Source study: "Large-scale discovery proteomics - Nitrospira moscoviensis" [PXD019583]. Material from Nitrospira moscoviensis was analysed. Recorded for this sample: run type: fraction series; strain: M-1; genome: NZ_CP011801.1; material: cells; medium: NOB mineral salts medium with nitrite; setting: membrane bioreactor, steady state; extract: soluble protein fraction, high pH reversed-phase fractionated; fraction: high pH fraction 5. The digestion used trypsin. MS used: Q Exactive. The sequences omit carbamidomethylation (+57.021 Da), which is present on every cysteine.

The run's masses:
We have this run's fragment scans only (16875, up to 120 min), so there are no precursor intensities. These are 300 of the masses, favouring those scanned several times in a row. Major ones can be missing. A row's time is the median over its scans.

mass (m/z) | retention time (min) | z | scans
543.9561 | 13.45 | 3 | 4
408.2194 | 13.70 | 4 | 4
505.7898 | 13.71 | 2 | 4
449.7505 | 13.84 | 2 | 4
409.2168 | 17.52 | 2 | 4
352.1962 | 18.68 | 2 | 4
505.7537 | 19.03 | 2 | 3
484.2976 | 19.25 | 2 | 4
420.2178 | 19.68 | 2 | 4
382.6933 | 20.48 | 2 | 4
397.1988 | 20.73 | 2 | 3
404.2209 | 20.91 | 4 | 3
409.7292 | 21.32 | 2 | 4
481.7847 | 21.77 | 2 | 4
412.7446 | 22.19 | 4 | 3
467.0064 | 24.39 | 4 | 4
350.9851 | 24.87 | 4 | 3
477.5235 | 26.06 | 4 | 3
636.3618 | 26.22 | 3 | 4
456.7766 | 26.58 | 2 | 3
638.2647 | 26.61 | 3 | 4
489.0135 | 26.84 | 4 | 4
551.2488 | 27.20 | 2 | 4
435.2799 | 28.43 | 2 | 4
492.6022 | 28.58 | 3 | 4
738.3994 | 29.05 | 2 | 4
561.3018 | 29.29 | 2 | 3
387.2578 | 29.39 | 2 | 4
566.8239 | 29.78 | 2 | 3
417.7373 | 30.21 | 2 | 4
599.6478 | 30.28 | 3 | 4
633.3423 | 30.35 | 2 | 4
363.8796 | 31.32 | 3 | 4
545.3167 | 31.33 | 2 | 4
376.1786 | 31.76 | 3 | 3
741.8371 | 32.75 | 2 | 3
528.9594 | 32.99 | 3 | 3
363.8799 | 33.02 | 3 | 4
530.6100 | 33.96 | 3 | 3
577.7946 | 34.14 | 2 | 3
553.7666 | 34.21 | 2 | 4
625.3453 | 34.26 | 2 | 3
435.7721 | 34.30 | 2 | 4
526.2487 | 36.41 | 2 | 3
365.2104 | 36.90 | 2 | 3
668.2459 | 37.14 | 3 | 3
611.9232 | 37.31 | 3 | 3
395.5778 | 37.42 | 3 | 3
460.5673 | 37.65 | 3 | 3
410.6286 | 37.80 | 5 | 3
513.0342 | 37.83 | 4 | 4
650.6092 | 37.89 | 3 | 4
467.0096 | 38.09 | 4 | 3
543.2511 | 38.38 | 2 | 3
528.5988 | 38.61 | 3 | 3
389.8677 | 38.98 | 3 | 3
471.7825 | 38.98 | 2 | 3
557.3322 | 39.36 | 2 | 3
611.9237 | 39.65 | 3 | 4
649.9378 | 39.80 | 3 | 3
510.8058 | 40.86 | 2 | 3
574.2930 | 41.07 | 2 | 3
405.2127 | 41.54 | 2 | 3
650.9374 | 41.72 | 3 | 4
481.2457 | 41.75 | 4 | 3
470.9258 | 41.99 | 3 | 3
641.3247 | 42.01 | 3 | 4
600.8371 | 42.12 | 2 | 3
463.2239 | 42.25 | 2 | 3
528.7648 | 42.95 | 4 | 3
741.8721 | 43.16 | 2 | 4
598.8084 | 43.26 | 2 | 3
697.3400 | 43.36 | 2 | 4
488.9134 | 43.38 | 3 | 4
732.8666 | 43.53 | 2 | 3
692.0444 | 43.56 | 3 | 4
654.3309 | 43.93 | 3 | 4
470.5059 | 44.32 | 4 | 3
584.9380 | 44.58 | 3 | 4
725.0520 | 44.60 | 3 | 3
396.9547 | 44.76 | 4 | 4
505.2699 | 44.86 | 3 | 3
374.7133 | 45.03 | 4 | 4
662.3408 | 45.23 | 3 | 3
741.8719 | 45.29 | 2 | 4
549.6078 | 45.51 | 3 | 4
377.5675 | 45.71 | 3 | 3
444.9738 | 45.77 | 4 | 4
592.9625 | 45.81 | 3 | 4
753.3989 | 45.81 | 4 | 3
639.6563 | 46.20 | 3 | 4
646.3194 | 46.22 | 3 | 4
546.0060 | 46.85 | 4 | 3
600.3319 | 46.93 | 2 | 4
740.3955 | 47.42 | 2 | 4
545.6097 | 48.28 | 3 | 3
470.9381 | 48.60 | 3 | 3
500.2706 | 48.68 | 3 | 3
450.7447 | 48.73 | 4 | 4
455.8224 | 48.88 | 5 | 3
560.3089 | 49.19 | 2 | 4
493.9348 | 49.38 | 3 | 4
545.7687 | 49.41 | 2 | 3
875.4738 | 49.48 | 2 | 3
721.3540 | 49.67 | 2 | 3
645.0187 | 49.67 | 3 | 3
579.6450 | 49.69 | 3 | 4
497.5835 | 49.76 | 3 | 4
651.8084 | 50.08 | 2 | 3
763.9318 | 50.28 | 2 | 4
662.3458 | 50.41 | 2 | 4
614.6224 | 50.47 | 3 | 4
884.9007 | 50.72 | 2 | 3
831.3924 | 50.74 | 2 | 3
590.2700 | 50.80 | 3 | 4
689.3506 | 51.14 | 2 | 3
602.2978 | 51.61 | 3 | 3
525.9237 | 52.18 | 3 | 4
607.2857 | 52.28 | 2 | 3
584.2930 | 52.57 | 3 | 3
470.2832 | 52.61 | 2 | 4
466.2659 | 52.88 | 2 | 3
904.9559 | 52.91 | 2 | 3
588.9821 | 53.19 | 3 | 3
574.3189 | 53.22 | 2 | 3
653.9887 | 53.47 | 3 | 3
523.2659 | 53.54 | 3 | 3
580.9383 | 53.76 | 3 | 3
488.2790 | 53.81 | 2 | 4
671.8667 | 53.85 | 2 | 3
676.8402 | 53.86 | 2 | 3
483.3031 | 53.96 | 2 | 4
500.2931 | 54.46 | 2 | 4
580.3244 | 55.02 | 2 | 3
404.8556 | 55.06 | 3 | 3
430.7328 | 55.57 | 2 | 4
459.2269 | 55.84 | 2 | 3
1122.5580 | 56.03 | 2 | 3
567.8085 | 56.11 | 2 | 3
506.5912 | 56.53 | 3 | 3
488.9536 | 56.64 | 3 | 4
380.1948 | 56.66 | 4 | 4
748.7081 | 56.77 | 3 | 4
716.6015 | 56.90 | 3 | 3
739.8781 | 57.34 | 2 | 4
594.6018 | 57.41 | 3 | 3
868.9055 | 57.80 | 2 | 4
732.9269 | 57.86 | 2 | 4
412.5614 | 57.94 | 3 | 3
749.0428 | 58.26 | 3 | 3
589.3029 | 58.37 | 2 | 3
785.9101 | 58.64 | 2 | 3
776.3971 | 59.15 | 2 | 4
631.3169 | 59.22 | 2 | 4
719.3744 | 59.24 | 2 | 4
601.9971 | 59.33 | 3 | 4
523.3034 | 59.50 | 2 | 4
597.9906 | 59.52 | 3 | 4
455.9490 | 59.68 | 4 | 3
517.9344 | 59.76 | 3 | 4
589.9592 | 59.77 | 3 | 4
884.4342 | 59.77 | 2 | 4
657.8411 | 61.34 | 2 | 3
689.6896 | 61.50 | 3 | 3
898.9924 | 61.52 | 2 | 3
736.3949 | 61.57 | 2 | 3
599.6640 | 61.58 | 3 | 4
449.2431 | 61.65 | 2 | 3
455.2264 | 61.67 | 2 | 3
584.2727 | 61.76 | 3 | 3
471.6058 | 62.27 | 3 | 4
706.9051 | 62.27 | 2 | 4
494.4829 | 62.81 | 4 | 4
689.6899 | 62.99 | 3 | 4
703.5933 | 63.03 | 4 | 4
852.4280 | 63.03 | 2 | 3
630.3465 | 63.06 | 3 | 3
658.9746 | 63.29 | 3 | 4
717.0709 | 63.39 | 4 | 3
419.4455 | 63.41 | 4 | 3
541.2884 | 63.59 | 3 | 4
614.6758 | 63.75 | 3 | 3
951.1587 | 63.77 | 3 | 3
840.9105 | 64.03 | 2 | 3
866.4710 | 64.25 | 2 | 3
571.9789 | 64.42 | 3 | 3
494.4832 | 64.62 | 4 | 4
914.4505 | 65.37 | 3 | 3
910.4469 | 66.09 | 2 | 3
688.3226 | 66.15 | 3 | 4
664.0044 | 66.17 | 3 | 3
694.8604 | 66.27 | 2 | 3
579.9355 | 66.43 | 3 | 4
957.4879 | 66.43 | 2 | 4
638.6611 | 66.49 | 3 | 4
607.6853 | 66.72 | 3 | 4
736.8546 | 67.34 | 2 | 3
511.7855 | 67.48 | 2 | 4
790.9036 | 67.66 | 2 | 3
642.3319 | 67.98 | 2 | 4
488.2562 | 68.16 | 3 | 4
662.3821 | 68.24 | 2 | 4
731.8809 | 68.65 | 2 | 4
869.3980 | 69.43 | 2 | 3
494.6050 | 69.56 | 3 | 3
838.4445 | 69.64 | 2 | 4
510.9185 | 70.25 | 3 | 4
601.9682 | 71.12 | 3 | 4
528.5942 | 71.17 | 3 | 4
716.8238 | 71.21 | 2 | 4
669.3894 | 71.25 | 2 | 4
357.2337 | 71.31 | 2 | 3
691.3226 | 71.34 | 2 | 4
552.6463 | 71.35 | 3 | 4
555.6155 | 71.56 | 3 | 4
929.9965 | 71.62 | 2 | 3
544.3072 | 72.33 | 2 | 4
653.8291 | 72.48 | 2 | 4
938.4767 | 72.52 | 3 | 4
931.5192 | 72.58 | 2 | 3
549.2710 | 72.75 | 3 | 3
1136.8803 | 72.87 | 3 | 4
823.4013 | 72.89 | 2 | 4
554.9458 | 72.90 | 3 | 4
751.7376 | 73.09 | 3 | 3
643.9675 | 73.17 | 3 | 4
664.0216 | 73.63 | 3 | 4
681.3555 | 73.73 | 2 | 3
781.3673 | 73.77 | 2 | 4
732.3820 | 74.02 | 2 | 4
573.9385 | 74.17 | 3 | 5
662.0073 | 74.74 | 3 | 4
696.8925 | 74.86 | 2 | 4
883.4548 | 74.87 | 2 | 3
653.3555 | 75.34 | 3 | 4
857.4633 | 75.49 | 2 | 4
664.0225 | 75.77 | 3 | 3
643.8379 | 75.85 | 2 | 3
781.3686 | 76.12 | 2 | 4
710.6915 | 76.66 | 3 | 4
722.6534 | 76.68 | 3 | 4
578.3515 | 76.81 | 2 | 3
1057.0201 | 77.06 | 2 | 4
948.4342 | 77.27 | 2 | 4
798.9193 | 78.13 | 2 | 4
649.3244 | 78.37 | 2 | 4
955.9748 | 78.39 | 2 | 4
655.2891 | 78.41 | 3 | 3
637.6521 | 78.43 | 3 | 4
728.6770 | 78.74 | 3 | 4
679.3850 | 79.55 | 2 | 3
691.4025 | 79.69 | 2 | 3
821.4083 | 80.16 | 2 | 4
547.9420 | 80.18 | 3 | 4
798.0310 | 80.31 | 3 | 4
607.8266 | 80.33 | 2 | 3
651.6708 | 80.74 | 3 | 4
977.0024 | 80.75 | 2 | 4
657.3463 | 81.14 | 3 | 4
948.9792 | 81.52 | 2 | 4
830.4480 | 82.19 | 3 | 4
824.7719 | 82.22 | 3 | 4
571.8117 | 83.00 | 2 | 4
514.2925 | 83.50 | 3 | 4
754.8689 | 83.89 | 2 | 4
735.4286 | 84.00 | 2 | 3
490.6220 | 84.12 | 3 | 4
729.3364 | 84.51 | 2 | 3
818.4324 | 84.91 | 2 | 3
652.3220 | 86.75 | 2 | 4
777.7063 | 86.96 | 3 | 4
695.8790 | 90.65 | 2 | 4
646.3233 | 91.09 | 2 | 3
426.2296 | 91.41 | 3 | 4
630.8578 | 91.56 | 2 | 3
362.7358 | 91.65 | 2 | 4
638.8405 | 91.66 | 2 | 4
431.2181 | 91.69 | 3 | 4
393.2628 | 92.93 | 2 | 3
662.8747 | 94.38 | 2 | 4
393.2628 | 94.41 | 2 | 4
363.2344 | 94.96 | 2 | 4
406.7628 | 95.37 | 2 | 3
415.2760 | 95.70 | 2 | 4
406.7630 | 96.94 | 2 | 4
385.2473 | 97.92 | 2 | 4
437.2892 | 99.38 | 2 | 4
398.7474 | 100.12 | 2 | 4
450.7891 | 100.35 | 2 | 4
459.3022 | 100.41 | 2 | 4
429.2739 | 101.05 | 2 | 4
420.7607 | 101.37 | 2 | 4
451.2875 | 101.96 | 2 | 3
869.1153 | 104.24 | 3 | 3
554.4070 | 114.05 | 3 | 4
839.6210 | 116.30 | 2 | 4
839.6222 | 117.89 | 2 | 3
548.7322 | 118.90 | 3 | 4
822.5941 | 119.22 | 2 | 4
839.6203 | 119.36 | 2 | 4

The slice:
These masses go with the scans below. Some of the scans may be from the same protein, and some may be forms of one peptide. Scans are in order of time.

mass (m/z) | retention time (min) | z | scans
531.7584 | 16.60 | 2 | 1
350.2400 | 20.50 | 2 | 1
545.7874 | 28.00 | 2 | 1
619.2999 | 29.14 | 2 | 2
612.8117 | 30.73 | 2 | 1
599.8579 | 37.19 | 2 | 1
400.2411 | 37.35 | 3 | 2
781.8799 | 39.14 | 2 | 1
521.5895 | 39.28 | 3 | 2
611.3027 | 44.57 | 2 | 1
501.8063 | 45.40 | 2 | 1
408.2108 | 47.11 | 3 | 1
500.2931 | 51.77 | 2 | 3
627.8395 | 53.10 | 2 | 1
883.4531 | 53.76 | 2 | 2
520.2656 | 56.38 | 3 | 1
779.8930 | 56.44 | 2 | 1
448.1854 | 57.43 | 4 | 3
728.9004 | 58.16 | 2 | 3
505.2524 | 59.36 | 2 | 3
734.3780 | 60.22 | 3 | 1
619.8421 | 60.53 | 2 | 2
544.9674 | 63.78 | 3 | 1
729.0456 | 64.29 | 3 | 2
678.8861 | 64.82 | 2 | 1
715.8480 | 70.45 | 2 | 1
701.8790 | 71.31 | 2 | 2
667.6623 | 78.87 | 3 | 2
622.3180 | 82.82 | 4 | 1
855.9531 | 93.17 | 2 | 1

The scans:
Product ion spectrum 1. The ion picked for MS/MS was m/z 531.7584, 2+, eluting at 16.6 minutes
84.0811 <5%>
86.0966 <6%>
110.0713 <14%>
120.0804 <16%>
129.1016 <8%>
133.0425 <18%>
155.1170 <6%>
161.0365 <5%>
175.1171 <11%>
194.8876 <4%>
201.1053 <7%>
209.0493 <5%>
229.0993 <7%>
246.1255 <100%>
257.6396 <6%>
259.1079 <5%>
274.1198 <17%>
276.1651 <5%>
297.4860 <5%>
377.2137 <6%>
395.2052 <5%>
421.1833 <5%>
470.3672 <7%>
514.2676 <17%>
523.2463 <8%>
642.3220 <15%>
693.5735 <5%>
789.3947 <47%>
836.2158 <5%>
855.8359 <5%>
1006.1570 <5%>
Fragment ions:
- y1, 175.1171
- y2, 276.1651
- y3, 377.2137
- y4, 514.2676
- y4²⁺, 257.6396
- y5, 642.3220
- y6, 789.3947
- y6²⁺, 395.2052
- b2, 274.1198
- b3, 421.1833
- a1, 133.0425
- a2, 246.1255
- p-NH3²⁺, 523.2463
- imm(L/I), 86.0966
- imm(H), 110.0713
- imm(F), 120.0804
Hits:
#1 CIFQHTTR - confident, 99%
From: Uncharacterized protein (NITMOv2_0589, A0A0K2G7W9)

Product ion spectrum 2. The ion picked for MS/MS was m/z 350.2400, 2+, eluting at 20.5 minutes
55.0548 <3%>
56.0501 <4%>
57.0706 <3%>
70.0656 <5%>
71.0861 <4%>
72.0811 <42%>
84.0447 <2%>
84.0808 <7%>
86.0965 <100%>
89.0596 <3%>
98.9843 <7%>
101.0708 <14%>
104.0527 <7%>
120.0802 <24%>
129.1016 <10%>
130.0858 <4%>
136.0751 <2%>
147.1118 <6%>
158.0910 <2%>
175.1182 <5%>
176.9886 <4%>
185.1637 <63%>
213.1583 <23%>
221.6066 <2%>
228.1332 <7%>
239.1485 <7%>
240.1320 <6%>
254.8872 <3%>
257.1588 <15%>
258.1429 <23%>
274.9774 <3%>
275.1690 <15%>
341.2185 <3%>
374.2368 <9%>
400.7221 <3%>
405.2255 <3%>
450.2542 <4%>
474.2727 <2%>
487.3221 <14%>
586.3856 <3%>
Fragment ions:
- y1, 147.1118
- y5, 487.3221
- y6, 586.3856
- b2, 213.1583
- y1-H2O, 129.1016
- y1-NH3, 130.0858
- a2, 185.1637
- internal AVLG, 341.2185
- imm(V), 72.0811
- imm(K-NH3), 84.0808
- imm(L/I), 86.0965
Hits:
#1 LVAVLGK - probable, 85%
From: Uncharacterized protein (NITMOv2_1717, A0A0K2GBZ9)

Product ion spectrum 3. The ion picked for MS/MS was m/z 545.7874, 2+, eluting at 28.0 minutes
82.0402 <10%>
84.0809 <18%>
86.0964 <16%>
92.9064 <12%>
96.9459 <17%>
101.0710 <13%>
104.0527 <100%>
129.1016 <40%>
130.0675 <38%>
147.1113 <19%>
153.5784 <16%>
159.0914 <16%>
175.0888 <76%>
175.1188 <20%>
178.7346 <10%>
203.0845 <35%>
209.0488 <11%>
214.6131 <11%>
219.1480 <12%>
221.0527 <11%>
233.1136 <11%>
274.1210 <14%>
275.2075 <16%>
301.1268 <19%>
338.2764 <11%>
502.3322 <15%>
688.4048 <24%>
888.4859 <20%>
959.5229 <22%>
Fragment ions:
- y1, 147.1113
- y2, 275.2075
- y4, 502.3322
- y5, 688.4048
- y7, 888.4859
- y8, 959.5229
- b2, 203.0845
- b3, 274.1210
- y1-H2O, 129.1016
- a2, 175.0888
- internal WN, 301.1268
- imm(K-NH3), 84.0809
- imm(L/I), 86.0964
- imm(M), 104.0527
- imm(W), 159.0914
Hits:
#1 MAAEWNLKK - confident, 99%
From: HTH cro/C1-type domain-containing protein (NITMOv2_3106, A0A0K2GEX3)

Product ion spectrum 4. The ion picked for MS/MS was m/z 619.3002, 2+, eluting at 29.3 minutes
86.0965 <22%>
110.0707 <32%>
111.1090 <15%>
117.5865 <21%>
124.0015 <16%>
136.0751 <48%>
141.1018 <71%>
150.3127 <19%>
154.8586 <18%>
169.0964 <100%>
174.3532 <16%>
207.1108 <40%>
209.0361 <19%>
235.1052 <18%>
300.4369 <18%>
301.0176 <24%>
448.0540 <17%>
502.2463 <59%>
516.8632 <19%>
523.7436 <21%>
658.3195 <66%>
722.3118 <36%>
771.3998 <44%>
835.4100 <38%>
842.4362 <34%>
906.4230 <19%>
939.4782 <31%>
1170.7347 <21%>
Fragment ions:
- y7, 722.3118
- y8, 835.4100
- y10²⁺, 502.2463
- b2, 235.1052
- a2, 207.1108
- imm(L/I), 86.0965
- imm(Y), 136.0751
Hits:
#1 YAPALNAM(ox)TGGR - probable, 90%
From: Elongation factor G (fusA, A0A0K2GC98)

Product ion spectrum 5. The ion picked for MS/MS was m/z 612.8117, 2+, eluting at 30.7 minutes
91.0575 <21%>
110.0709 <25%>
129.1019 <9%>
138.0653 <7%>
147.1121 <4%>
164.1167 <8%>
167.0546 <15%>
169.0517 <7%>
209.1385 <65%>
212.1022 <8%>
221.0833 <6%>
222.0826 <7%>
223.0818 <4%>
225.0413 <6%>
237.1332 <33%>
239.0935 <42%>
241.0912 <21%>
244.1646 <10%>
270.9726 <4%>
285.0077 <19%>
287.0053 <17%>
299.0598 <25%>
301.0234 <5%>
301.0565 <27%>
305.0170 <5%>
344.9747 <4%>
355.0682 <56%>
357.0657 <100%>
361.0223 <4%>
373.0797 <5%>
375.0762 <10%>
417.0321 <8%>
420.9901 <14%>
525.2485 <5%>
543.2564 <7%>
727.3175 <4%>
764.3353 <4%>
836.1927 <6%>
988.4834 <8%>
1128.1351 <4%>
Fragment ions:
- y1, 147.1121
- y2, 244.1646
- y9, 988.4834
- b2, 237.1332
- y1-H2O, 129.1019
- a2, 209.1385
- internal PNMTV, 543.2564
- imm(H), 110.0709
Hits:
#1 HVPNMTVMAPK - probable, 90%
From: 1-deoxy-D-xylulose-5-phosphate synthase (dxs, A0A0K2G973)

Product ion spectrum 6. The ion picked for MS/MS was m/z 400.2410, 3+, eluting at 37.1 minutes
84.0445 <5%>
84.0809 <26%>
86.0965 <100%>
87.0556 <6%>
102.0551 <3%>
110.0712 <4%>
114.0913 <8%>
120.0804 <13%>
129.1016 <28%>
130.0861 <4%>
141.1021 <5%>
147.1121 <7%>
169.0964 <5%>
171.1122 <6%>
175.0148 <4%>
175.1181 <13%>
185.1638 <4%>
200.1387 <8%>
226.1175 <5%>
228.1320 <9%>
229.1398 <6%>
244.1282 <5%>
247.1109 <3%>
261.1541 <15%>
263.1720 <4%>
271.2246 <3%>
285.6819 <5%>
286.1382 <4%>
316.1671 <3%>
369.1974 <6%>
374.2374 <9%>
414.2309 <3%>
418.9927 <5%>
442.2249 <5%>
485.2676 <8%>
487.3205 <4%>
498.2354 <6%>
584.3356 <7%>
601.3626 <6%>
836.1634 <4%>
Fragment ions:
- y1, 147.1121
- y2, 261.1541
- y3, 374.2374
- y4, 487.3205
- y5, 601.3626
- b2, 200.1387
- b5, 485.2676
- y1-H2O, 129.1016
- y1-NH3, 130.0861
- y2-NH3, 244.1282
- y5-NH3, 584.3356
- internal IN, 228.1320
- internal EGV, 286.1382
- internal KEGV, 414.2309
- imm(E-H2O), 84.0445
- imm(K-NH3), 84.0809
- imm(L/I), 86.0965
- imm(N), 87.0556
- imm(E), 102.0551
Hits:
#1 AKEGVINLLNK - confident, 99%
From: Bacterioferritin (bfrB, A0A0K2G8K8)

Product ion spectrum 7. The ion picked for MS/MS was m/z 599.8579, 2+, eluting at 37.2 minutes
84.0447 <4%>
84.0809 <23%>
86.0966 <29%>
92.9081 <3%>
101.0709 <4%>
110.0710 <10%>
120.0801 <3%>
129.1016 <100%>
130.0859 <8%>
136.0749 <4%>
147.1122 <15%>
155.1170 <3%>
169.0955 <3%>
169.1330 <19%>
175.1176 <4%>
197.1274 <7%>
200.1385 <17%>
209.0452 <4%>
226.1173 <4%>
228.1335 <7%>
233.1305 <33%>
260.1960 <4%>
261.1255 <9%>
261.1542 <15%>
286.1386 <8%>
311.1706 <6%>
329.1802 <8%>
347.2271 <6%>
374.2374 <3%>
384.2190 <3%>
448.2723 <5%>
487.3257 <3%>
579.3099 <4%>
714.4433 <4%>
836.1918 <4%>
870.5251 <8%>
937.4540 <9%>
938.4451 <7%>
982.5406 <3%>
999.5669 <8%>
The same neutral mass as scan 6, in a different charge state and at about the same time. Recurring here: scan 6's b2, y1, y2, y3 and y4.
Fragment ions:
- y1, 147.1122
- y2, 261.1542
- y3, 374.2374
- y4, 487.3257
- y6, 714.4433
- y9, 999.5669
- b2, 200.1385
- b3, 329.1802
- y1-H2O, 129.1016
- y1-NH3, 130.0859
- y9-NH3, 982.5406
- b3-H2O, 311.1706
- internal EGV, 286.1386
- internal GVIN, 384.2190
- imm(E-H2O), 84.0447
- imm(K-NH3), 84.0809
- imm(L/I), 86.0966
Hits:
#1 AKEGVINLLNK - confident, 99%
From: Bacterioferritin (bfrB, A0A0K2G8K8)

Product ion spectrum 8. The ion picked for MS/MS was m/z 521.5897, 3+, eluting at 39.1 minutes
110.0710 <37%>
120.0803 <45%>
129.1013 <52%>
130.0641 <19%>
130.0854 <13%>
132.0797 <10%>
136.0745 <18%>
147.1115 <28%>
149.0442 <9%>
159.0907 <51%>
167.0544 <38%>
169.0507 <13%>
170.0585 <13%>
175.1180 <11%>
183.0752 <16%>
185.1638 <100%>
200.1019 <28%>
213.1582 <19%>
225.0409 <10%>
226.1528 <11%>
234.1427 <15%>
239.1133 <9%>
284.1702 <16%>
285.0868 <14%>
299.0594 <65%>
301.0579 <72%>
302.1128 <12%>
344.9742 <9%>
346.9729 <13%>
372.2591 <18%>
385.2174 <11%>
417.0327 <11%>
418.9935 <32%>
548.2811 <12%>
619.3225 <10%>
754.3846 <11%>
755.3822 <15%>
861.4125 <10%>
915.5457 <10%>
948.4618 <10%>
Fragment ions:
- y1, 147.1115
- y2, 284.1702
- y3, 385.2174
- y4, 548.2811
- y5, 619.3225
- y7, 861.4125
- y8, 948.4618
- b2, 213.1582
- y1-H2O, 129.1013
- y1-NH3, 130.0854
- a2, 185.1638
- imm(H), 110.0710
- imm(Y), 136.0745
- imm(W), 159.0907
Hits:
#1 IVWDTSNQAYTHK - confident, 99%
From: 1-deoxy-D-xylulose-5-phosphate synthase (dxs, A0A0K2G973)

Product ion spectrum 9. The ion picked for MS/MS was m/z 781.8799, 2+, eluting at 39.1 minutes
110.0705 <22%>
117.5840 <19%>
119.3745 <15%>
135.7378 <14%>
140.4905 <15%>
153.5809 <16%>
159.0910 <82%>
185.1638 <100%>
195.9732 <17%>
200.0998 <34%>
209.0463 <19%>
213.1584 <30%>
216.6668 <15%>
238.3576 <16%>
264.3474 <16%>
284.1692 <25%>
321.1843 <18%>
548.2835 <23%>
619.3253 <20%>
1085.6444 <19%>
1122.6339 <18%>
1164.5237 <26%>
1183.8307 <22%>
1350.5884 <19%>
The same neutral mass as scan 8, at another charge and at about the same time. Shared peaks include that scan's b2, y2, y4 and y5.
Fragment ions:
- y2, 284.1692
- y4, 548.2835
- y5, 619.3253
- y10, 1164.5237
- y11, 1350.5884
- b2, 213.1584
- a2, 185.1638
- internal QA, 200.0998
- imm(H), 110.0705
- imm(W), 159.0910
Hits:
#1 IVWDTSNQAYTHK - probable, 90%
From: 1-deoxy-D-xylulose-5-phosphate synthase (dxs, A0A0K2G973)

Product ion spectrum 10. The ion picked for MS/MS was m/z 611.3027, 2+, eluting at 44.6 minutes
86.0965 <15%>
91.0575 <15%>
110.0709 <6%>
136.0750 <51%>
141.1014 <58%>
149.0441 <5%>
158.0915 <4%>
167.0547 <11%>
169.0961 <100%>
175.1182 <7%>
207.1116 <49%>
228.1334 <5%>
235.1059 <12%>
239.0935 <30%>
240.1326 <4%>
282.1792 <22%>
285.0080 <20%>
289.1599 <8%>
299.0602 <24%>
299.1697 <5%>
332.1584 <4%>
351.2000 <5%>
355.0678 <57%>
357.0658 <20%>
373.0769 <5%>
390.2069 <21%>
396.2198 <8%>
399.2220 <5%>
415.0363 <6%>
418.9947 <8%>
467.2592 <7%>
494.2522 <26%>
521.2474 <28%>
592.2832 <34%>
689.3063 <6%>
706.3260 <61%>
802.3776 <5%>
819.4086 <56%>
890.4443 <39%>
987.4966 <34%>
Against scan 4, the neutral mass is about 16.00 Da lighter. Recurring here: scan 4's b2. Shifted by that mass, divided by the ion's charge: that scan's y7 to 706.3260, y8 to 819.4086, y10²⁺ to 494.2522.
Fragment ions:
- y1, 175.1182
- y3, 289.1599
- y4, 390.2069
- y5, 521.2474
- y6, 592.2832
- y7, 706.3260
- y8, 819.4086
- y9, 890.4443
- y10, 987.4966
- y10²⁺, 494.2522
- b2, 235.1059
- b3, 332.1584
- y1-NH3, 158.0915
- y8-NH3, 802.3776
- a2, 207.1116
- internal AP-CO, 141.1014
- internal AP, 169.0961
- internal LN, 228.1334
- internal APA, 240.1326
- internal PAL, 282.1792
- internal ALN, 299.1697
- internal PALN, 396.2198
- internal PALNA, 467.2592
- imm(L/I), 86.0965
- imm(Y), 136.0750
Hits:
#1 YAPALNAMTGGR - confident, 99%
From: Elongation factor G (fusA, A0A0K2GC98)

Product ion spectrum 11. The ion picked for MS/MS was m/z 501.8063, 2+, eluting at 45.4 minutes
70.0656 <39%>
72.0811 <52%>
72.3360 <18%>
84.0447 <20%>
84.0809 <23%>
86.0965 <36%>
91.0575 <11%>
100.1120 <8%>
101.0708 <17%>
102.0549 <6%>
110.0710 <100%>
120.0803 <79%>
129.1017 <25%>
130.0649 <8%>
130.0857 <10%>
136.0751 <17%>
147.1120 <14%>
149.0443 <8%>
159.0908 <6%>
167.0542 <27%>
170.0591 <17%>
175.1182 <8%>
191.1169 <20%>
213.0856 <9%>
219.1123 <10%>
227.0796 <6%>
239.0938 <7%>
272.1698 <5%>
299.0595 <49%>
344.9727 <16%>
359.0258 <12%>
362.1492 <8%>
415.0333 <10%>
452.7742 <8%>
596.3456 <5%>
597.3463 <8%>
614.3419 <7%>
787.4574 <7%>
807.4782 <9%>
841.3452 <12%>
Fragment ions:
- y1, 175.1182
- y2, 272.1698
- y6, 596.3456
- imm(P), 70.0656
- imm(V), 72.0811
- imm(L/I), 86.0965
Hits:
#1 VPPLPAGVPR - probable, 90%
From: Chaperone protein DnaK (dnaK, A0A0K2GIK4)

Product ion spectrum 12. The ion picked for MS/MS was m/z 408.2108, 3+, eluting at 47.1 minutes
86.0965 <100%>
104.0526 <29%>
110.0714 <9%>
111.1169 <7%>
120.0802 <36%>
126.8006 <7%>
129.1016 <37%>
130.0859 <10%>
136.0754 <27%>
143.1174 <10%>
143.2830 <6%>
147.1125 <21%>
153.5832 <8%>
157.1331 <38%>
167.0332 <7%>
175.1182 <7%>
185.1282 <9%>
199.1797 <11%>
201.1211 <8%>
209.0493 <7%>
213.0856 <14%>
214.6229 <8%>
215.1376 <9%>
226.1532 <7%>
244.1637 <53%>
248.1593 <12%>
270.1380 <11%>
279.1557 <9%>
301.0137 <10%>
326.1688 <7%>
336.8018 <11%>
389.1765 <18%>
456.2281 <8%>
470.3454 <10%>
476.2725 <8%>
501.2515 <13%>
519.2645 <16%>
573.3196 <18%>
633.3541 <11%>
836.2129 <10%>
Fragment ions:
- y1, 147.1125
- y2, 248.1593
- y4, 476.2725
- y5, 573.3196
- b5, 519.2645
- y1-H2O, 129.1016
- y1-NH3, 130.0859
- b5-H2O, 501.2515
- internal PDL, 326.1688
- imm(L/I), 86.0965
- imm(M), 104.0526
- imm(F), 120.0802
Hits:
#1 GRGFTMPDLTK - probable, 95%
From: AsmA domain-containing protein (NITMOv2_0201, A0A0K2G6P0)

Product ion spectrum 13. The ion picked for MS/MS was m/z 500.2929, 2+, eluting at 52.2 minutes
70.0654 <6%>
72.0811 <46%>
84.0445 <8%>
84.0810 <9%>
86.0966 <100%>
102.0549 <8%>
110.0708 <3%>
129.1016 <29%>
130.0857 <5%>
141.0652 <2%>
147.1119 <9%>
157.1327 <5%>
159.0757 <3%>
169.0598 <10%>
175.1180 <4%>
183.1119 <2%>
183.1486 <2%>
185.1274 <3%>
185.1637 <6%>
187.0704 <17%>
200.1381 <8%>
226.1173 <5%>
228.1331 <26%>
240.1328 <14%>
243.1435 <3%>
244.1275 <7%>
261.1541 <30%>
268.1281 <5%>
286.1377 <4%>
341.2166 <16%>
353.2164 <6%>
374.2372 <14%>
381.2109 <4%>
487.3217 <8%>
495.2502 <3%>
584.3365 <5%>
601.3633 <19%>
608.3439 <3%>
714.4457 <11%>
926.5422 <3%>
Compared with scan 6, this peptide measures about 199.13 Da lighter. Shared peaks include scan 6's y1, y2, y3, y4 and y5. Moved by the same mass: that scan's b5 to 286.1377 (b3 here).
Fragment ions:
- y1, 147.1119
- y2, 261.1541
- y3, 374.2372
- y4, 487.3217
- y5, 601.3633
- y6, 714.4457
- b2, 187.0704
- b3, 286.1377
- y1-H2O, 129.1016
- y1-NH3, 130.0857
- y2-H2O, 243.1435
- y2-NH3, 244.1275
- y5-NH3, 584.3365
- b2-H2O, 169.0598
- b3-H2O, 268.1281
- b4-H2O, 381.2109
- b5-H2O, 495.2502
- a1, 102.0549
- a2, 159.0757
- internal IN-CO, 200.1381
- internal IN, 228.1331
- internal INL, 341.2166
- imm(V), 72.0811
- imm(E-H2O), 84.0445
- imm(K-NH3), 84.0810
- imm(L/I), 86.0966
Hits:
#1 EGVINLLNK - confident, 99%
From: Bacterioferritin (bfrB, A0A0K2G8K8)

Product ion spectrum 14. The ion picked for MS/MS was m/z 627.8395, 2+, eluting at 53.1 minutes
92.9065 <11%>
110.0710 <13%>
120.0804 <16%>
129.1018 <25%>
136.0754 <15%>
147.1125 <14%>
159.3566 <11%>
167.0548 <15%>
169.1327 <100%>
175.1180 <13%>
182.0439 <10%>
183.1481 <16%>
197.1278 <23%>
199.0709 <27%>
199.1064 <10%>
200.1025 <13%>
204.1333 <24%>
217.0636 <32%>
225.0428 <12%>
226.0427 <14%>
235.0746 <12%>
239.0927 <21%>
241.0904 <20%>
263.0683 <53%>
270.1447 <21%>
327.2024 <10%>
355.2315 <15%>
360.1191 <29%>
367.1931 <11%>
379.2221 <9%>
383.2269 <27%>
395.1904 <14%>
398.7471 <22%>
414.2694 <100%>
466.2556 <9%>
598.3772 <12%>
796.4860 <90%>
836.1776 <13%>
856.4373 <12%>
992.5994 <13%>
Fragment ions:
- y1, 147.1125
- y2, 204.1333
- y4, 414.2694
- y8, 796.4860
- y8²⁺, 398.7471
- y10, 992.5994
- b2, 263.0683
- b3, 360.1191
- y1-H2O, 129.1018
- b2-CH4SO, 199.0709
- b4-CH4SO, 395.1904
- a2, 235.0746
- internal PTA, 270.1447
- internal PTAL, 383.2269
Hits:
#1 M(ox)DPVPTALPIGK - confident, 99%
From: 1-deoxy-D-xylulose-5-phosphate synthase (dxs, A0A0K2G973)

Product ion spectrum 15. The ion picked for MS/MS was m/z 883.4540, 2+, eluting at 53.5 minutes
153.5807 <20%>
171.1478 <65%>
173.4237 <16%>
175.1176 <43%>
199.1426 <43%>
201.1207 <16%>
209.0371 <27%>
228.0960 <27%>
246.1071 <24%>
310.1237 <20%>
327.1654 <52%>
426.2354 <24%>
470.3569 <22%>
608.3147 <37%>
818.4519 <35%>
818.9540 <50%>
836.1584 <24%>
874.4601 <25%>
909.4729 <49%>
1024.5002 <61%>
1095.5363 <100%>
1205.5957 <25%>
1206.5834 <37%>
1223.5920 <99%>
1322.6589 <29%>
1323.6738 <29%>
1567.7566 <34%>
Fragment ions:
- y1, 175.1176
- y5, 608.3147
- y8, 909.4729
- y9, 1024.5002
- y10, 1095.5363
- y11, 1223.5920
- y12, 1322.6589
- y15, 1567.7566
- b2, 199.1426
- b5-H2O, 426.2354
- a2, 171.1478
- internal TV, 201.1207
- internal SGT-H2O, 228.0960
- internal SGT, 246.1071
- y12 M+1, 1323.6738
Hits:
#1 VVSGTVQADTTVFNATR - confident, 99%
From: Elongation factor G (fusA, A0A0K2GC98)

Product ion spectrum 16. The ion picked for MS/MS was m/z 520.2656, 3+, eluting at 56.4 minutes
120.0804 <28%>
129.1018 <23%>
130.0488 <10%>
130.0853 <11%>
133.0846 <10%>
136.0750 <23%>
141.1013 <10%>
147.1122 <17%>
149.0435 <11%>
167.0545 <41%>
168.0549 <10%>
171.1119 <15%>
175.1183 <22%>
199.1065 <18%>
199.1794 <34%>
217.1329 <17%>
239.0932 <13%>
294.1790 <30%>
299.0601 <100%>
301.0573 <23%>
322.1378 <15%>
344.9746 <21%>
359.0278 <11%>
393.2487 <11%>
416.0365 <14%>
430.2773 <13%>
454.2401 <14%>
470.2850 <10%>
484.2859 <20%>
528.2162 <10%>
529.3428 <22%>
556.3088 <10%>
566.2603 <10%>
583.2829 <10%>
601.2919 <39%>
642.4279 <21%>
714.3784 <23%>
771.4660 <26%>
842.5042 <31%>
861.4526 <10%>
Fragment ions:
- y1, 147.1122
- y2, 294.1790
- y3, 393.2487
- y4, 556.3088
- y6, 714.3784
- y7, 861.4526
- b6, 601.2919
- y1-H2O, 129.1018
- y1-NH3, 130.0853
- b5-H2O, 454.2401
- b6-H2O, 583.2829
- internal SAY, 322.1378
- internal PFSAY, 566.2603
- imm(F), 120.0804
- imm(Y), 136.0750
Hits:
#1 KGNATEPFSAYVFK - confident, 99%
From: Elongation factor G (fusA, A0A0K2GC98)

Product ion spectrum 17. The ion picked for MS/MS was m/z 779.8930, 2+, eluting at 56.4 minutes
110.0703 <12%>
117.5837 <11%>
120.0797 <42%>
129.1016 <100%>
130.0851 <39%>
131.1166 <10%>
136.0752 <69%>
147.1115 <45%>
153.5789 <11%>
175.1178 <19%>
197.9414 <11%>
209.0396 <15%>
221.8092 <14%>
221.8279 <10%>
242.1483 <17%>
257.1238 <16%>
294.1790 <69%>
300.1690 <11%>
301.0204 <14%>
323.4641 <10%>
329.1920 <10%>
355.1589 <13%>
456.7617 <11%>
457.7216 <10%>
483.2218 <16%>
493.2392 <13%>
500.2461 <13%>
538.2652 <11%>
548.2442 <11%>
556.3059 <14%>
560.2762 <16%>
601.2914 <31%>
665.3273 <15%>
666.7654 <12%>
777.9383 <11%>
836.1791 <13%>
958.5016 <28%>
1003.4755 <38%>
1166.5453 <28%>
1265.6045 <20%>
The same neutral mass as scan 16, in a different charge state and at about the same time. Shared peaks include that scan's b6, y1, y2 and y4.
Fragment ions:
- y1, 147.1115
- y2, 294.1790
- y4, 556.3059
- y8, 958.5016
- b3, 300.1690
- b6, 601.2914
- b10, 1003.4755
- b11, 1166.5453
- b12, 1265.6045
- y1-H2O, 129.1016
- y1-NH3, 130.0851
- b9-H2O²⁺, 457.7216
- b10-H2O²⁺, 493.2392
- internal PFSAYV, 665.3273
- imm(F), 120.0797
- imm(Y), 136.0752
Hits:
#1 KGNATEPFSAYVFK - probable, 90%
From: Elongation factor G (fusA, A0A0K2GC98)

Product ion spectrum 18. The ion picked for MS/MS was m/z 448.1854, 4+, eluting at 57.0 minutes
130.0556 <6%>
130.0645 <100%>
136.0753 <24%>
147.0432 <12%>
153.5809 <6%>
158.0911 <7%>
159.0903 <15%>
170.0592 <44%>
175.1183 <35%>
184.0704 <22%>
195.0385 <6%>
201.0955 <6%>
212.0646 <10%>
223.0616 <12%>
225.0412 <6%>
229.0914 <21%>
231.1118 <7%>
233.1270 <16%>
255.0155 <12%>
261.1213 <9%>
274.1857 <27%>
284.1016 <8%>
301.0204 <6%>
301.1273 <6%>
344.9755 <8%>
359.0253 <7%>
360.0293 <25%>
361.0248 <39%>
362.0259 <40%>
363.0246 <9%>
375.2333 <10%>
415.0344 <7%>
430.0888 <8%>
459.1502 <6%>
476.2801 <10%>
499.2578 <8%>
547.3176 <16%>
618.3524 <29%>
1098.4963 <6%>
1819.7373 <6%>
Fragment ions: no assignments
Hits: none found

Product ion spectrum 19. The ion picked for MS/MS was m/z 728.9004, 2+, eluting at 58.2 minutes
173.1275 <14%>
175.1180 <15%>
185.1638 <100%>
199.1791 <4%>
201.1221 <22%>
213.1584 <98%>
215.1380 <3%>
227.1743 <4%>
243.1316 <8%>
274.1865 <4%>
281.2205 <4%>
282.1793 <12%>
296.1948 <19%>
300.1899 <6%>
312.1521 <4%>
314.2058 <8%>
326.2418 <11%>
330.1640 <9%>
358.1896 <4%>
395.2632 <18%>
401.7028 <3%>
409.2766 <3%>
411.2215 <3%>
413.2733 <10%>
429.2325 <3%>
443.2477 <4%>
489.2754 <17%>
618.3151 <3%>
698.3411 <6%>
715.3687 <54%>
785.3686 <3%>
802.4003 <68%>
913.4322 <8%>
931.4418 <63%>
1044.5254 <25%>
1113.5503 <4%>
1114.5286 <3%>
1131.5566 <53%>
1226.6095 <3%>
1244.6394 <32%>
Fragment ions:
- y1, 175.1180
- y2, 274.1865
- y4, 489.2754
- y5, 618.3151
- y6, 715.3687
- y6²⁺, 358.1896
- y7, 802.4003
- y7²⁺, 401.7028
- y8, 931.4418
- y9, 1044.5254
- y10, 1131.5566
- y11, 1244.6394
- b2, 213.1584
- b3, 326.2418
- b4, 413.2733
- y6-NH3, 698.3411
- y7-NH3, 785.3686
- y8-H2O, 913.4322
- y10-H2O, 1113.5503
- y10-NH3, 1114.5286
- b4-H2O, 395.2632
- a2, 185.1638
- internal LS-CO, 173.1275
- internal IL-CO, 199.1791
- internal LS, 201.1221
- internal LE-CO, 215.1380
- internal IL, 227.1743
- internal LE, 243.1316
- internal ILS-H2O, 296.1948
- internal SLE-H2O, 312.1521
- internal ILS, 314.2058
- internal SLE, 330.1640
- internal LSLE, 443.2477
Hits:
#1 VILSLESPESQVR - confident, 99%
From: Chromosomal partitioning protein ParB (parB, A0A0K2G720)

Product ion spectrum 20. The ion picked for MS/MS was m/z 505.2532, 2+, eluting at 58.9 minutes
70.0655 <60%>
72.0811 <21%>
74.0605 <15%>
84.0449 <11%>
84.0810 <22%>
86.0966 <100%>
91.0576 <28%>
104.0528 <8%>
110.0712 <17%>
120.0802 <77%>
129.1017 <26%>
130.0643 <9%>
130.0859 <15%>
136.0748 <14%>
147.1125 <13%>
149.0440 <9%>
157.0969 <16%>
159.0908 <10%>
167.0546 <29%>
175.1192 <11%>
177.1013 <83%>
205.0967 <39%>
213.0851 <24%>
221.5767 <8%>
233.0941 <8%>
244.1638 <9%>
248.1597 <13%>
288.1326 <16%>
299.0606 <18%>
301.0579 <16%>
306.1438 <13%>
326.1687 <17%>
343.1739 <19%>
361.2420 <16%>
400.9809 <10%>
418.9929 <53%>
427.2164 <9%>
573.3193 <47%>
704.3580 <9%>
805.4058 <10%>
Relative to scan 12, the neutral mass is about 213.12 Da lighter. The peaks in common include that scan's y1, y2 and y5. Shifted by that mass: that scan's b5 to 306.1438 (b3 here).
Fragment ions:
- y1, 147.1125
- y2, 248.1597
- y3, 361.2420
- y5, 573.3193
- y6, 704.3580
- y7, 805.4058
- b2, 205.0967
- b3, 306.1438
- y1-H2O, 129.1017
- y1-NH3, 130.0859
- b3-H2O, 288.1326
- a2, 177.1013
- internal PD, 213.0851
- internal TM, 233.0941
- internal PDL, 326.1687
- internal PDLT, 427.2164
- imm(P), 70.0655
- imm(T), 74.0605
- imm(K-NH3), 84.0810
- imm(L/I), 86.0966
- imm(M), 104.0528
- imm(F), 120.0802
Hits:
#1 GFTMPDLTK - confident, 99%
From: AsmA domain-containing protein (NITMOv2_0201, A0A0K2G6P0)

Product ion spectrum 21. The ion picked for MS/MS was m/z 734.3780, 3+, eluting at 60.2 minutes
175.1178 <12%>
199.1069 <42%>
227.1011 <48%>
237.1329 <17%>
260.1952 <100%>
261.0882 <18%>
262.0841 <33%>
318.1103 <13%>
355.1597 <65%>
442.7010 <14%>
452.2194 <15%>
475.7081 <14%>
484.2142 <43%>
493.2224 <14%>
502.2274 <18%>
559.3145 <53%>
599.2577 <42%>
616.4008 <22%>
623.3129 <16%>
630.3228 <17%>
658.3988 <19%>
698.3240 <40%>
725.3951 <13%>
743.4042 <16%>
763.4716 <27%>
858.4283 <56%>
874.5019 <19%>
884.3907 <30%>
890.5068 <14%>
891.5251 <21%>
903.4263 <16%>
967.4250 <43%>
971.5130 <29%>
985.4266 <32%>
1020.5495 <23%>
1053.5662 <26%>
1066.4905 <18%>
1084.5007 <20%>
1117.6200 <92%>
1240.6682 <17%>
Fragment ions:
- y2, 260.1952
- y5, 616.4008
- y6, 763.4716
- y7, 891.5251
- y9, 1117.6200
- y9²⁺, 559.3145
- b2, 262.0841
- b5, 599.2577
- b6, 698.3240
- b8, 884.3907
- b8²⁺, 442.7010
- b9, 985.4266
- b9²⁺, 493.2224
- b10, 1084.5007
- y7-NH3, 874.5019
- y13-H2O²⁺, 743.4042
- b9-H2O, 967.4250
- b9-H2O²⁺, 484.2142
- b10-H2O, 1066.4905
- internal PE-CO, 199.1069
- internal PE, 227.1011
- internal VH, 237.1329
- internal PEQ, 355.1597
- internal NTVH, 452.2194
- internal PEQF, 502.2274
- internal PEQFK, 630.3228
Hits:
#1 M(ox)NTVHVGETVPEQFKLDLK - confident, 99%
From: Bacterioferritin (bfrB, A0A0K2G8K8)

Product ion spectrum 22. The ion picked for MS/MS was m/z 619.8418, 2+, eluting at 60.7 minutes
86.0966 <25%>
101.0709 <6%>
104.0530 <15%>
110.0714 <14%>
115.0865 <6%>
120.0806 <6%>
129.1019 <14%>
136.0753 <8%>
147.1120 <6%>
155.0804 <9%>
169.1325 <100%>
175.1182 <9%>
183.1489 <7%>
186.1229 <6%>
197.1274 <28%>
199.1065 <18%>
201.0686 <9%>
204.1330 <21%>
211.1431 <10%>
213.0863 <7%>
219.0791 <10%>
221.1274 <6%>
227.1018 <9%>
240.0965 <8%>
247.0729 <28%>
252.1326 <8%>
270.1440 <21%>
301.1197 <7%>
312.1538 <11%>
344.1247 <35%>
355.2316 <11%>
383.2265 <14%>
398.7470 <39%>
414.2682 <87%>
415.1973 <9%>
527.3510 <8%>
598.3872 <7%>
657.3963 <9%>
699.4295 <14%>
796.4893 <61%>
Against scan 14, the neutral mass is about 16.00 Da lighter. Recurring here: scan 14's y1, y2, y4, y8 and y8²⁺. Moved by the same mass: scan 14's b2 to 247.0729, b3 to 344.1247.
Fragment ions:
- y1, 147.1120
- y2, 204.1330
- y4, 414.2682
- y5, 527.3510
- y6, 598.3872
- y7, 699.4295
- y8, 796.4893
- y8²⁺, 398.7470
- b2, 247.0729
- b3, 344.1247
- y1-H2O, 129.1019
- y2-H2O, 186.1229
- a2, 219.0791
- internal PV-CO, 169.1325
- internal LP-CO, 183.1489
- internal PV, 197.1274
- internal PT, 199.1065
- internal LP, 211.1431
- internal DP, 213.0863
- internal PTA-H2O, 252.1326
- internal PTA, 270.1440
- internal DPV, 312.1538
- internal PTAL, 383.2265
- imm(L/I), 86.0966
- imm(M), 104.0530
Hits:
#1 MDPVPTALPIGK - confident, 99%
From: 1-deoxy-D-xylulose-5-phosphate synthase (dxs, A0A0K2G973)

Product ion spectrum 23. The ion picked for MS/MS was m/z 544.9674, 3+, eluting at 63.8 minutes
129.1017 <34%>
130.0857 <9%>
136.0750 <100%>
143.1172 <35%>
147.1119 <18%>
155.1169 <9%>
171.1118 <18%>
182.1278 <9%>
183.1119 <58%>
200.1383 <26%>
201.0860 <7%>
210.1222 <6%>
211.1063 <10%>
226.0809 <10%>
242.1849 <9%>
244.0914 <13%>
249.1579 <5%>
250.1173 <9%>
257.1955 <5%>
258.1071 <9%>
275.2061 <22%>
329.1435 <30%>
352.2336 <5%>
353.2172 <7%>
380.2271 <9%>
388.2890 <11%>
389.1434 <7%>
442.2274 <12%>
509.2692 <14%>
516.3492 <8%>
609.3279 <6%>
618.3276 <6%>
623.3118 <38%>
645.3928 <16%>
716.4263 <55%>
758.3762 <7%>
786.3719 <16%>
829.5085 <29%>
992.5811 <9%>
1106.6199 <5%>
Fragment ions:
- y1, 147.1119
- y2, 275.2061
- y3, 388.2890
- y4, 516.3492
- y5, 645.3928
- y6, 716.4263
- y7, 829.5085
- y8, 992.5811
- y9, 1106.6199
- y10²⁺, 618.3276
- y1-H2O, 129.1017
- y1-NH3, 130.0857
- y2-H2O, 257.1955
- y10-H2O²⁺, 609.3279
- b2-H2O, 210.1222
- b2-NH3, 211.1063
- b4-H2O, 380.2271
- b5-H2O, 509.2692
- b6-H2O, 623.3118
- b7-H2O, 786.3719
- a2, 200.1383
- internal GL-CO, 143.1172
- internal GL, 171.1118
- internal AE, 201.0860
- internal EN-H2O, 226.0809
- internal IK, 242.1849
- internal EN, 244.0914
- internal EQ, 258.1071
- internal AEQ, 329.1435
- internal LAEQ, 442.2274
- imm(Y), 136.0750
Hits:
#1 QVGLENYLAEQIKK - confident, 99%
From: Bacterioferritin (bfrB, A0A0K2G8K8)

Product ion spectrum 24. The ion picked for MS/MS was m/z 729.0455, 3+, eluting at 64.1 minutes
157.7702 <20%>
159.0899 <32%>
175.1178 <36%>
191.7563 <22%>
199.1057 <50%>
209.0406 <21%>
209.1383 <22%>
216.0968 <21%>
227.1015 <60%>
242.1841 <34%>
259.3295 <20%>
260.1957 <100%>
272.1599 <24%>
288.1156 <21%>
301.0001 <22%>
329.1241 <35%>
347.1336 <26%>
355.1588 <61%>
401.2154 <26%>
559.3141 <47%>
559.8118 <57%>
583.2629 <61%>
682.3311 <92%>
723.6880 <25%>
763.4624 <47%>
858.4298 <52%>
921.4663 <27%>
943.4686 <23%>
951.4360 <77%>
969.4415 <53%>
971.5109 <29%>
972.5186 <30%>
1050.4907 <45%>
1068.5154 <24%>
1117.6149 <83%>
Compared with scan 21, the neutral mass is about 16.00 Da lighter. Recurring here: that scan's y2, y6, y9 and y9²⁺. Shifted by that mass: that scan's b5 to 583.2629, b6 to 682.3311, b9 to 969.4415, b10 to 1068.5154.
Fragment ions:
- y2, 260.1957
- y6, 763.4624
- y9, 1117.6149
- y9²⁺, 559.3141
- b3, 347.1336
- b5, 583.2629
- b6, 682.3311
- b9, 969.4415
- b10, 1068.5154
- y2-H2O, 242.1841
- b3-H2O, 329.1241
- b9-H2O, 951.4360
- b10-H2O, 1050.4907
- internal PE-CO, 199.1057
- internal NT, 216.0968
- internal PE, 227.1015
- internal GET, 288.1156
- internal PEQ, 355.1588
- y9²⁺ M+1, 559.8118
Hits:
#1 MNTVHVGETVPEQFKLDLK - probable, 90%
From: Bacterioferritin (bfrB, A0A0K2G8K8)

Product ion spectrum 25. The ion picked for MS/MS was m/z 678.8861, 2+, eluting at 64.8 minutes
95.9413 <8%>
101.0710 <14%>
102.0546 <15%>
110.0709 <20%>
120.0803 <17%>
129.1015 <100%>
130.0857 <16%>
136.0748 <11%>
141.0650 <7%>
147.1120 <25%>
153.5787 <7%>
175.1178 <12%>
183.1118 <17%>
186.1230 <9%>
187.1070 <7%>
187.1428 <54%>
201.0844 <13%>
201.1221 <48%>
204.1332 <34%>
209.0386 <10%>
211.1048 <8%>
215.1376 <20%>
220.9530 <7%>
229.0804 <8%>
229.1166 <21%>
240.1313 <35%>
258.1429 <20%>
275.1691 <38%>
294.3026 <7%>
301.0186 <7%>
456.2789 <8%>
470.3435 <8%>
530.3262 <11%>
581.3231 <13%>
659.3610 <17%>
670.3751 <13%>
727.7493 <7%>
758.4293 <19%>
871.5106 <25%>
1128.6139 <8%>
Fragment ions:
- y1, 147.1120
- y2, 204.1332
- y3, 275.1691
- y6, 530.3262
- y7, 659.3610
- y8, 758.4293
- y9, 871.5106
- b2, 229.1166
- y1-H2O, 129.1015
- y1-NH3, 130.0857
- y2-H2O, 186.1230
- y2-NH3, 187.1070
- y3-NH3, 258.1429
- b2-H2O, 211.1048
- b5-H2O, 581.3231
- a1, 102.0546
- a2, 201.1221
- p-NH3²⁺, 670.3751
- internal EA, 201.0844
Hits:
#1 EVEKLVEAALAGK - confident, 99%
From: Chromosomal partitioning protein ParB (parB, A0A0K2G720)

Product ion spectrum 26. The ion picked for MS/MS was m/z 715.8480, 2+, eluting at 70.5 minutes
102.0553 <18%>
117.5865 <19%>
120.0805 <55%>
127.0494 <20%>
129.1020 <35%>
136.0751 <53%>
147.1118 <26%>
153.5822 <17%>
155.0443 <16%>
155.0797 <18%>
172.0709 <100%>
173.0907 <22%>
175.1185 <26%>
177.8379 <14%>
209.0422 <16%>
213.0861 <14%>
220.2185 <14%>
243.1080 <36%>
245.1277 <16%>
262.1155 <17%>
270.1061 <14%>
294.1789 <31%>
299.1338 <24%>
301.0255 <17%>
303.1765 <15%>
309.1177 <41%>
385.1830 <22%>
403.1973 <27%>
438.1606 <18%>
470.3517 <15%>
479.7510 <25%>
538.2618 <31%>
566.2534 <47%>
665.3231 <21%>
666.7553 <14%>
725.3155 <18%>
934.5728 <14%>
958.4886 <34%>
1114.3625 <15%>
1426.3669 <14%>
Compared with scan 17, the neutral mass is about 128.09 Da lighter. Shared peaks include scan 17's y1, y2 and y8.
Fragment ions:
- y1, 147.1118
- y2, 294.1789
- y8, 958.4886
- y8²⁺, 479.7510
- b2, 172.0709
- b3, 243.1080
- y1-H2O, 129.1020
- b2-NH3, 155.0443
- internal PFSA, 403.1973
- internal PFSAY, 566.2534
- internal PFSAYV, 665.3231
- imm(E), 102.0553
- imm(F), 120.0805
- imm(Y), 136.0751
Hits:
#1 GNATEPFSAYVFK - probable, 90%
From: Elongation factor G (fusA, A0A0K2GC98)

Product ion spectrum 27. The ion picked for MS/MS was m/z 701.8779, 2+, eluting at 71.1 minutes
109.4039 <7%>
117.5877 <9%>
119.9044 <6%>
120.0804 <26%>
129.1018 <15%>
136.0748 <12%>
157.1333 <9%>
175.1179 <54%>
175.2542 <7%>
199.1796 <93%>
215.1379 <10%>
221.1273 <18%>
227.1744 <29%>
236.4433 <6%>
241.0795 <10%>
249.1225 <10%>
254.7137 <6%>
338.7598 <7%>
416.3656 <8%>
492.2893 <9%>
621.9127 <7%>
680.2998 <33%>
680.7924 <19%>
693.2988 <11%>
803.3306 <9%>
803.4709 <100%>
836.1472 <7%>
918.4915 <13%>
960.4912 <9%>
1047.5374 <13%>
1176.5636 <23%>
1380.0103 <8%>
Fragment ions:
- y1, 175.1179
- y4, 492.2893
- y7, 803.4709
- y8, 918.4915
- y9, 1047.5374
- b2, 227.1744
- a2, 199.1796
- internal TL, 215.1379
- imm(F), 120.0804
Hits:
#1 LIEEDPTLAFVR - confident, 99%
From: Elongation factor G (fusA, A0A0K2GC98)

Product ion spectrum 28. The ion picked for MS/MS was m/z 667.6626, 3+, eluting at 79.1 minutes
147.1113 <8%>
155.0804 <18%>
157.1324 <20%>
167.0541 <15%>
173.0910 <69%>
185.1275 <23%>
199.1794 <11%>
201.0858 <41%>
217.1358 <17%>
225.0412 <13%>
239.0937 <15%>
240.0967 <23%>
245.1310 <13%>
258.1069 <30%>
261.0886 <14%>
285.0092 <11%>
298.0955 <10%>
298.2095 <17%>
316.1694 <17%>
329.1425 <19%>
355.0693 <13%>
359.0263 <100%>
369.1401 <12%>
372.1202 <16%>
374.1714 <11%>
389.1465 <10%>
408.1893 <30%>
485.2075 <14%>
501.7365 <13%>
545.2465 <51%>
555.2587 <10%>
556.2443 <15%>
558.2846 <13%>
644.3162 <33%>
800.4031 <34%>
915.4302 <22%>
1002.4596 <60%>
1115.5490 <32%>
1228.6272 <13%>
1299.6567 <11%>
Fragment ions:
- y1, 147.1113
- y3, 408.1893
- y4, 545.2465
- y5, 644.3162
- y7, 800.4031
- y8, 915.4302
- y9, 1002.4596
- y9²⁺, 501.7365
- y10, 1115.5490
- y11, 1228.6272
- y12, 1299.6567
- y15³⁺, 558.2846
- b2, 201.0858
- b3, 329.1425
- a2, 173.0910
- internal LA-CO, 157.1324
- internal LA, 185.1275
- internal ML-CO, 217.1358
- internal EQ-H2O, 240.0967
- internal ML, 245.1310
- internal EQ, 258.1069
- internal EM, 261.0886
- internal HC, 298.0955
- internal LAL, 298.2095
- internal MLA, 316.1694
- internal EML, 374.1714
- internal QEM, 389.1465
Hits:
#1 AEQEMLALLSDGVVHCTK - confident, 99%
From: Bacterioferritin (bfrB, A0A0K2G8K8)

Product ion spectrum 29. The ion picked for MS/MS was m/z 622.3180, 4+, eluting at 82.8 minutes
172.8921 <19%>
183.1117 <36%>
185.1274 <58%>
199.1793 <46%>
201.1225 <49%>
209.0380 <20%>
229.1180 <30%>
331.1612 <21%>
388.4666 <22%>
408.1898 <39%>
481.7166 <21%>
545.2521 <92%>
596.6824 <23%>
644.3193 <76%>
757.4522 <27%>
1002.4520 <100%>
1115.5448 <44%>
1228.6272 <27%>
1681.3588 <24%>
Relative to scan 28, the neutral mass is about 485.28 Da heavier. Shared peaks include scan 28's y3, y4, y5, y9, y10 and y11.
Fragment ions:
- y3, 408.1898
- y4, 545.2521
- y5, 644.3193
- y9, 1002.4520
- y10, 1115.5448
- y11, 1228.6272
- b2, 229.1180
- a2, 201.1225
- internal LA, 185.1274
Hits:
#1 LDLKAEQEM(ox)LALLSDGVVHCTK - probable, 90%
From: Bacterioferritin (bfrB, A0A0K2G8K8)

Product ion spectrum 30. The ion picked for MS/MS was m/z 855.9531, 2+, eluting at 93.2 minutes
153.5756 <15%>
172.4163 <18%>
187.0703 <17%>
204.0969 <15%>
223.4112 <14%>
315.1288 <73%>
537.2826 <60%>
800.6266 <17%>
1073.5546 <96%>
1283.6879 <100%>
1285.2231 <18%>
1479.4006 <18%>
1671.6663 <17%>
Fragment ions:
- y9, 1073.5546
- y9²⁺, 537.2826
- y11, 1283.6879
- b2, 187.0703
- b3, 315.1288
Hits:
#1 ADQLPIPPELEGLYR - probable, 90%
From: Elongation factor G (fusA, A0A0K2GC98)

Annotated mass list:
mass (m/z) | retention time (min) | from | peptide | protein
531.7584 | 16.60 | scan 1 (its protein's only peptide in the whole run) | CIFQHTTR | Uncharacterized protein (A0A0K2G7W9) (rests on one peptide)
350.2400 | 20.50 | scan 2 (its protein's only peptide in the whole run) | LVAVLGK | Uncharacterized protein (A0A0K2GBZ9) (rests on one peptide)
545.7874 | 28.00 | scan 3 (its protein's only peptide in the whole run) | MAAEWNLKK | HTH cro/C1-type domain-containing protein (A0A0K2GEX3) (rests on one peptide)
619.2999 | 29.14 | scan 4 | YAPALNAM(ox)TGGR | fusA
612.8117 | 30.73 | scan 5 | HVPNMTVMAPK | dxs
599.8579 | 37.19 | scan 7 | AKEGVINLLNK | bfrB
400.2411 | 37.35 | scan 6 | AKEGVINLLNK | bfrB
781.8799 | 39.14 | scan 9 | IVWDTSNQAYTHK | dxs
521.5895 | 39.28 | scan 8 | IVWDTSNQAYTHK | dxs
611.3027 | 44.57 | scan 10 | YAPALNAMTGGR | fusA
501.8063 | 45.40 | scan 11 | VPPLPAGVPR | dnaK
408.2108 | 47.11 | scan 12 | GRGFTMPDLTK | AsmA domain-containing protein (A0A0K2G6P0)
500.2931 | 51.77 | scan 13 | EGVINLLNK | bfrB
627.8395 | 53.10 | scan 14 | M(ox)DPVPTALPIGK | dxs
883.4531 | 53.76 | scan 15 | VVSGTVQADTTVFNATR | fusA
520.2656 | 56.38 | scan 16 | KGNATEPFSAYVFK | fusA
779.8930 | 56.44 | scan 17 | KGNATEPFSAYVFK | fusA
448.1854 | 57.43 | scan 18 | unknown | -
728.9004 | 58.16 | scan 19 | VILSLESPESQVR | parB
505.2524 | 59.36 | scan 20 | GFTMPDLTK | AsmA domain-containing protein (A0A0K2G6P0)
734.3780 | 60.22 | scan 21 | M(ox)NTVHVGETVPEQFKLDLK | bfrB
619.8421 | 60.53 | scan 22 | MDPVPTALPIGK | dxs
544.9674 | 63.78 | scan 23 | QVGLENYLAEQIKK | bfrB
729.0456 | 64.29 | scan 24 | MNTVHVGETVPEQFKLDLK | bfrB
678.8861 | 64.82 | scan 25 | EVEKLVEAALAGK | parB
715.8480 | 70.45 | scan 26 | GNATEPFSAYVFK | fusA
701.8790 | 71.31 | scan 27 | LIEEDPTLAFVR | fusA
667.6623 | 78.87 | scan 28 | AEQEMLALLSDGVVHCTK | bfrB
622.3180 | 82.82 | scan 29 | LDLKAEQEM(ox)LALLSDGVVHCTK | bfrB
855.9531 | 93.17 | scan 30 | ADQLPIPPELEGLYR | fusA

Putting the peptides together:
- Scans 4, 10, 15, 16, 17, 26, 27 and 30: 6 peptides of Elongation factor G (fusA, A0A0K2GC98). These scans cover residues 192-206, 302-315, 330-346, 430-441 and 654-665 of its 700 residues.
- Scans 5, 8, 9, 14 and 22: 3 peptides of 1-deoxy-D-xylulose-5-phosphate synthase (dxs, A0A0K2G973). These scans cover residues 67-79, 438-448 and 481-492 of its 648 residues.
- Scans 6, 7, 13, 21, 23, 24, 28 and 29: 6 peptides of Bacterioferritin (bfrB, A0A0K2G8K8). These scans cover residues 3-13, 74-110 and 143-156 of its 158 residues.
- Scans 12 and 20: 2 peptides of AsmA domain-containing protein (NITMOv2_0201, A0A0K2G6P0). These scans cover residues 359-369 of its 549 residues.
- Scans 19 and 25: 2 peptides of Chromosomal partitioning protein ParB (parB, A0A0K2G720). These scans cover residues 187-199 and 213-225 of its 282 residues.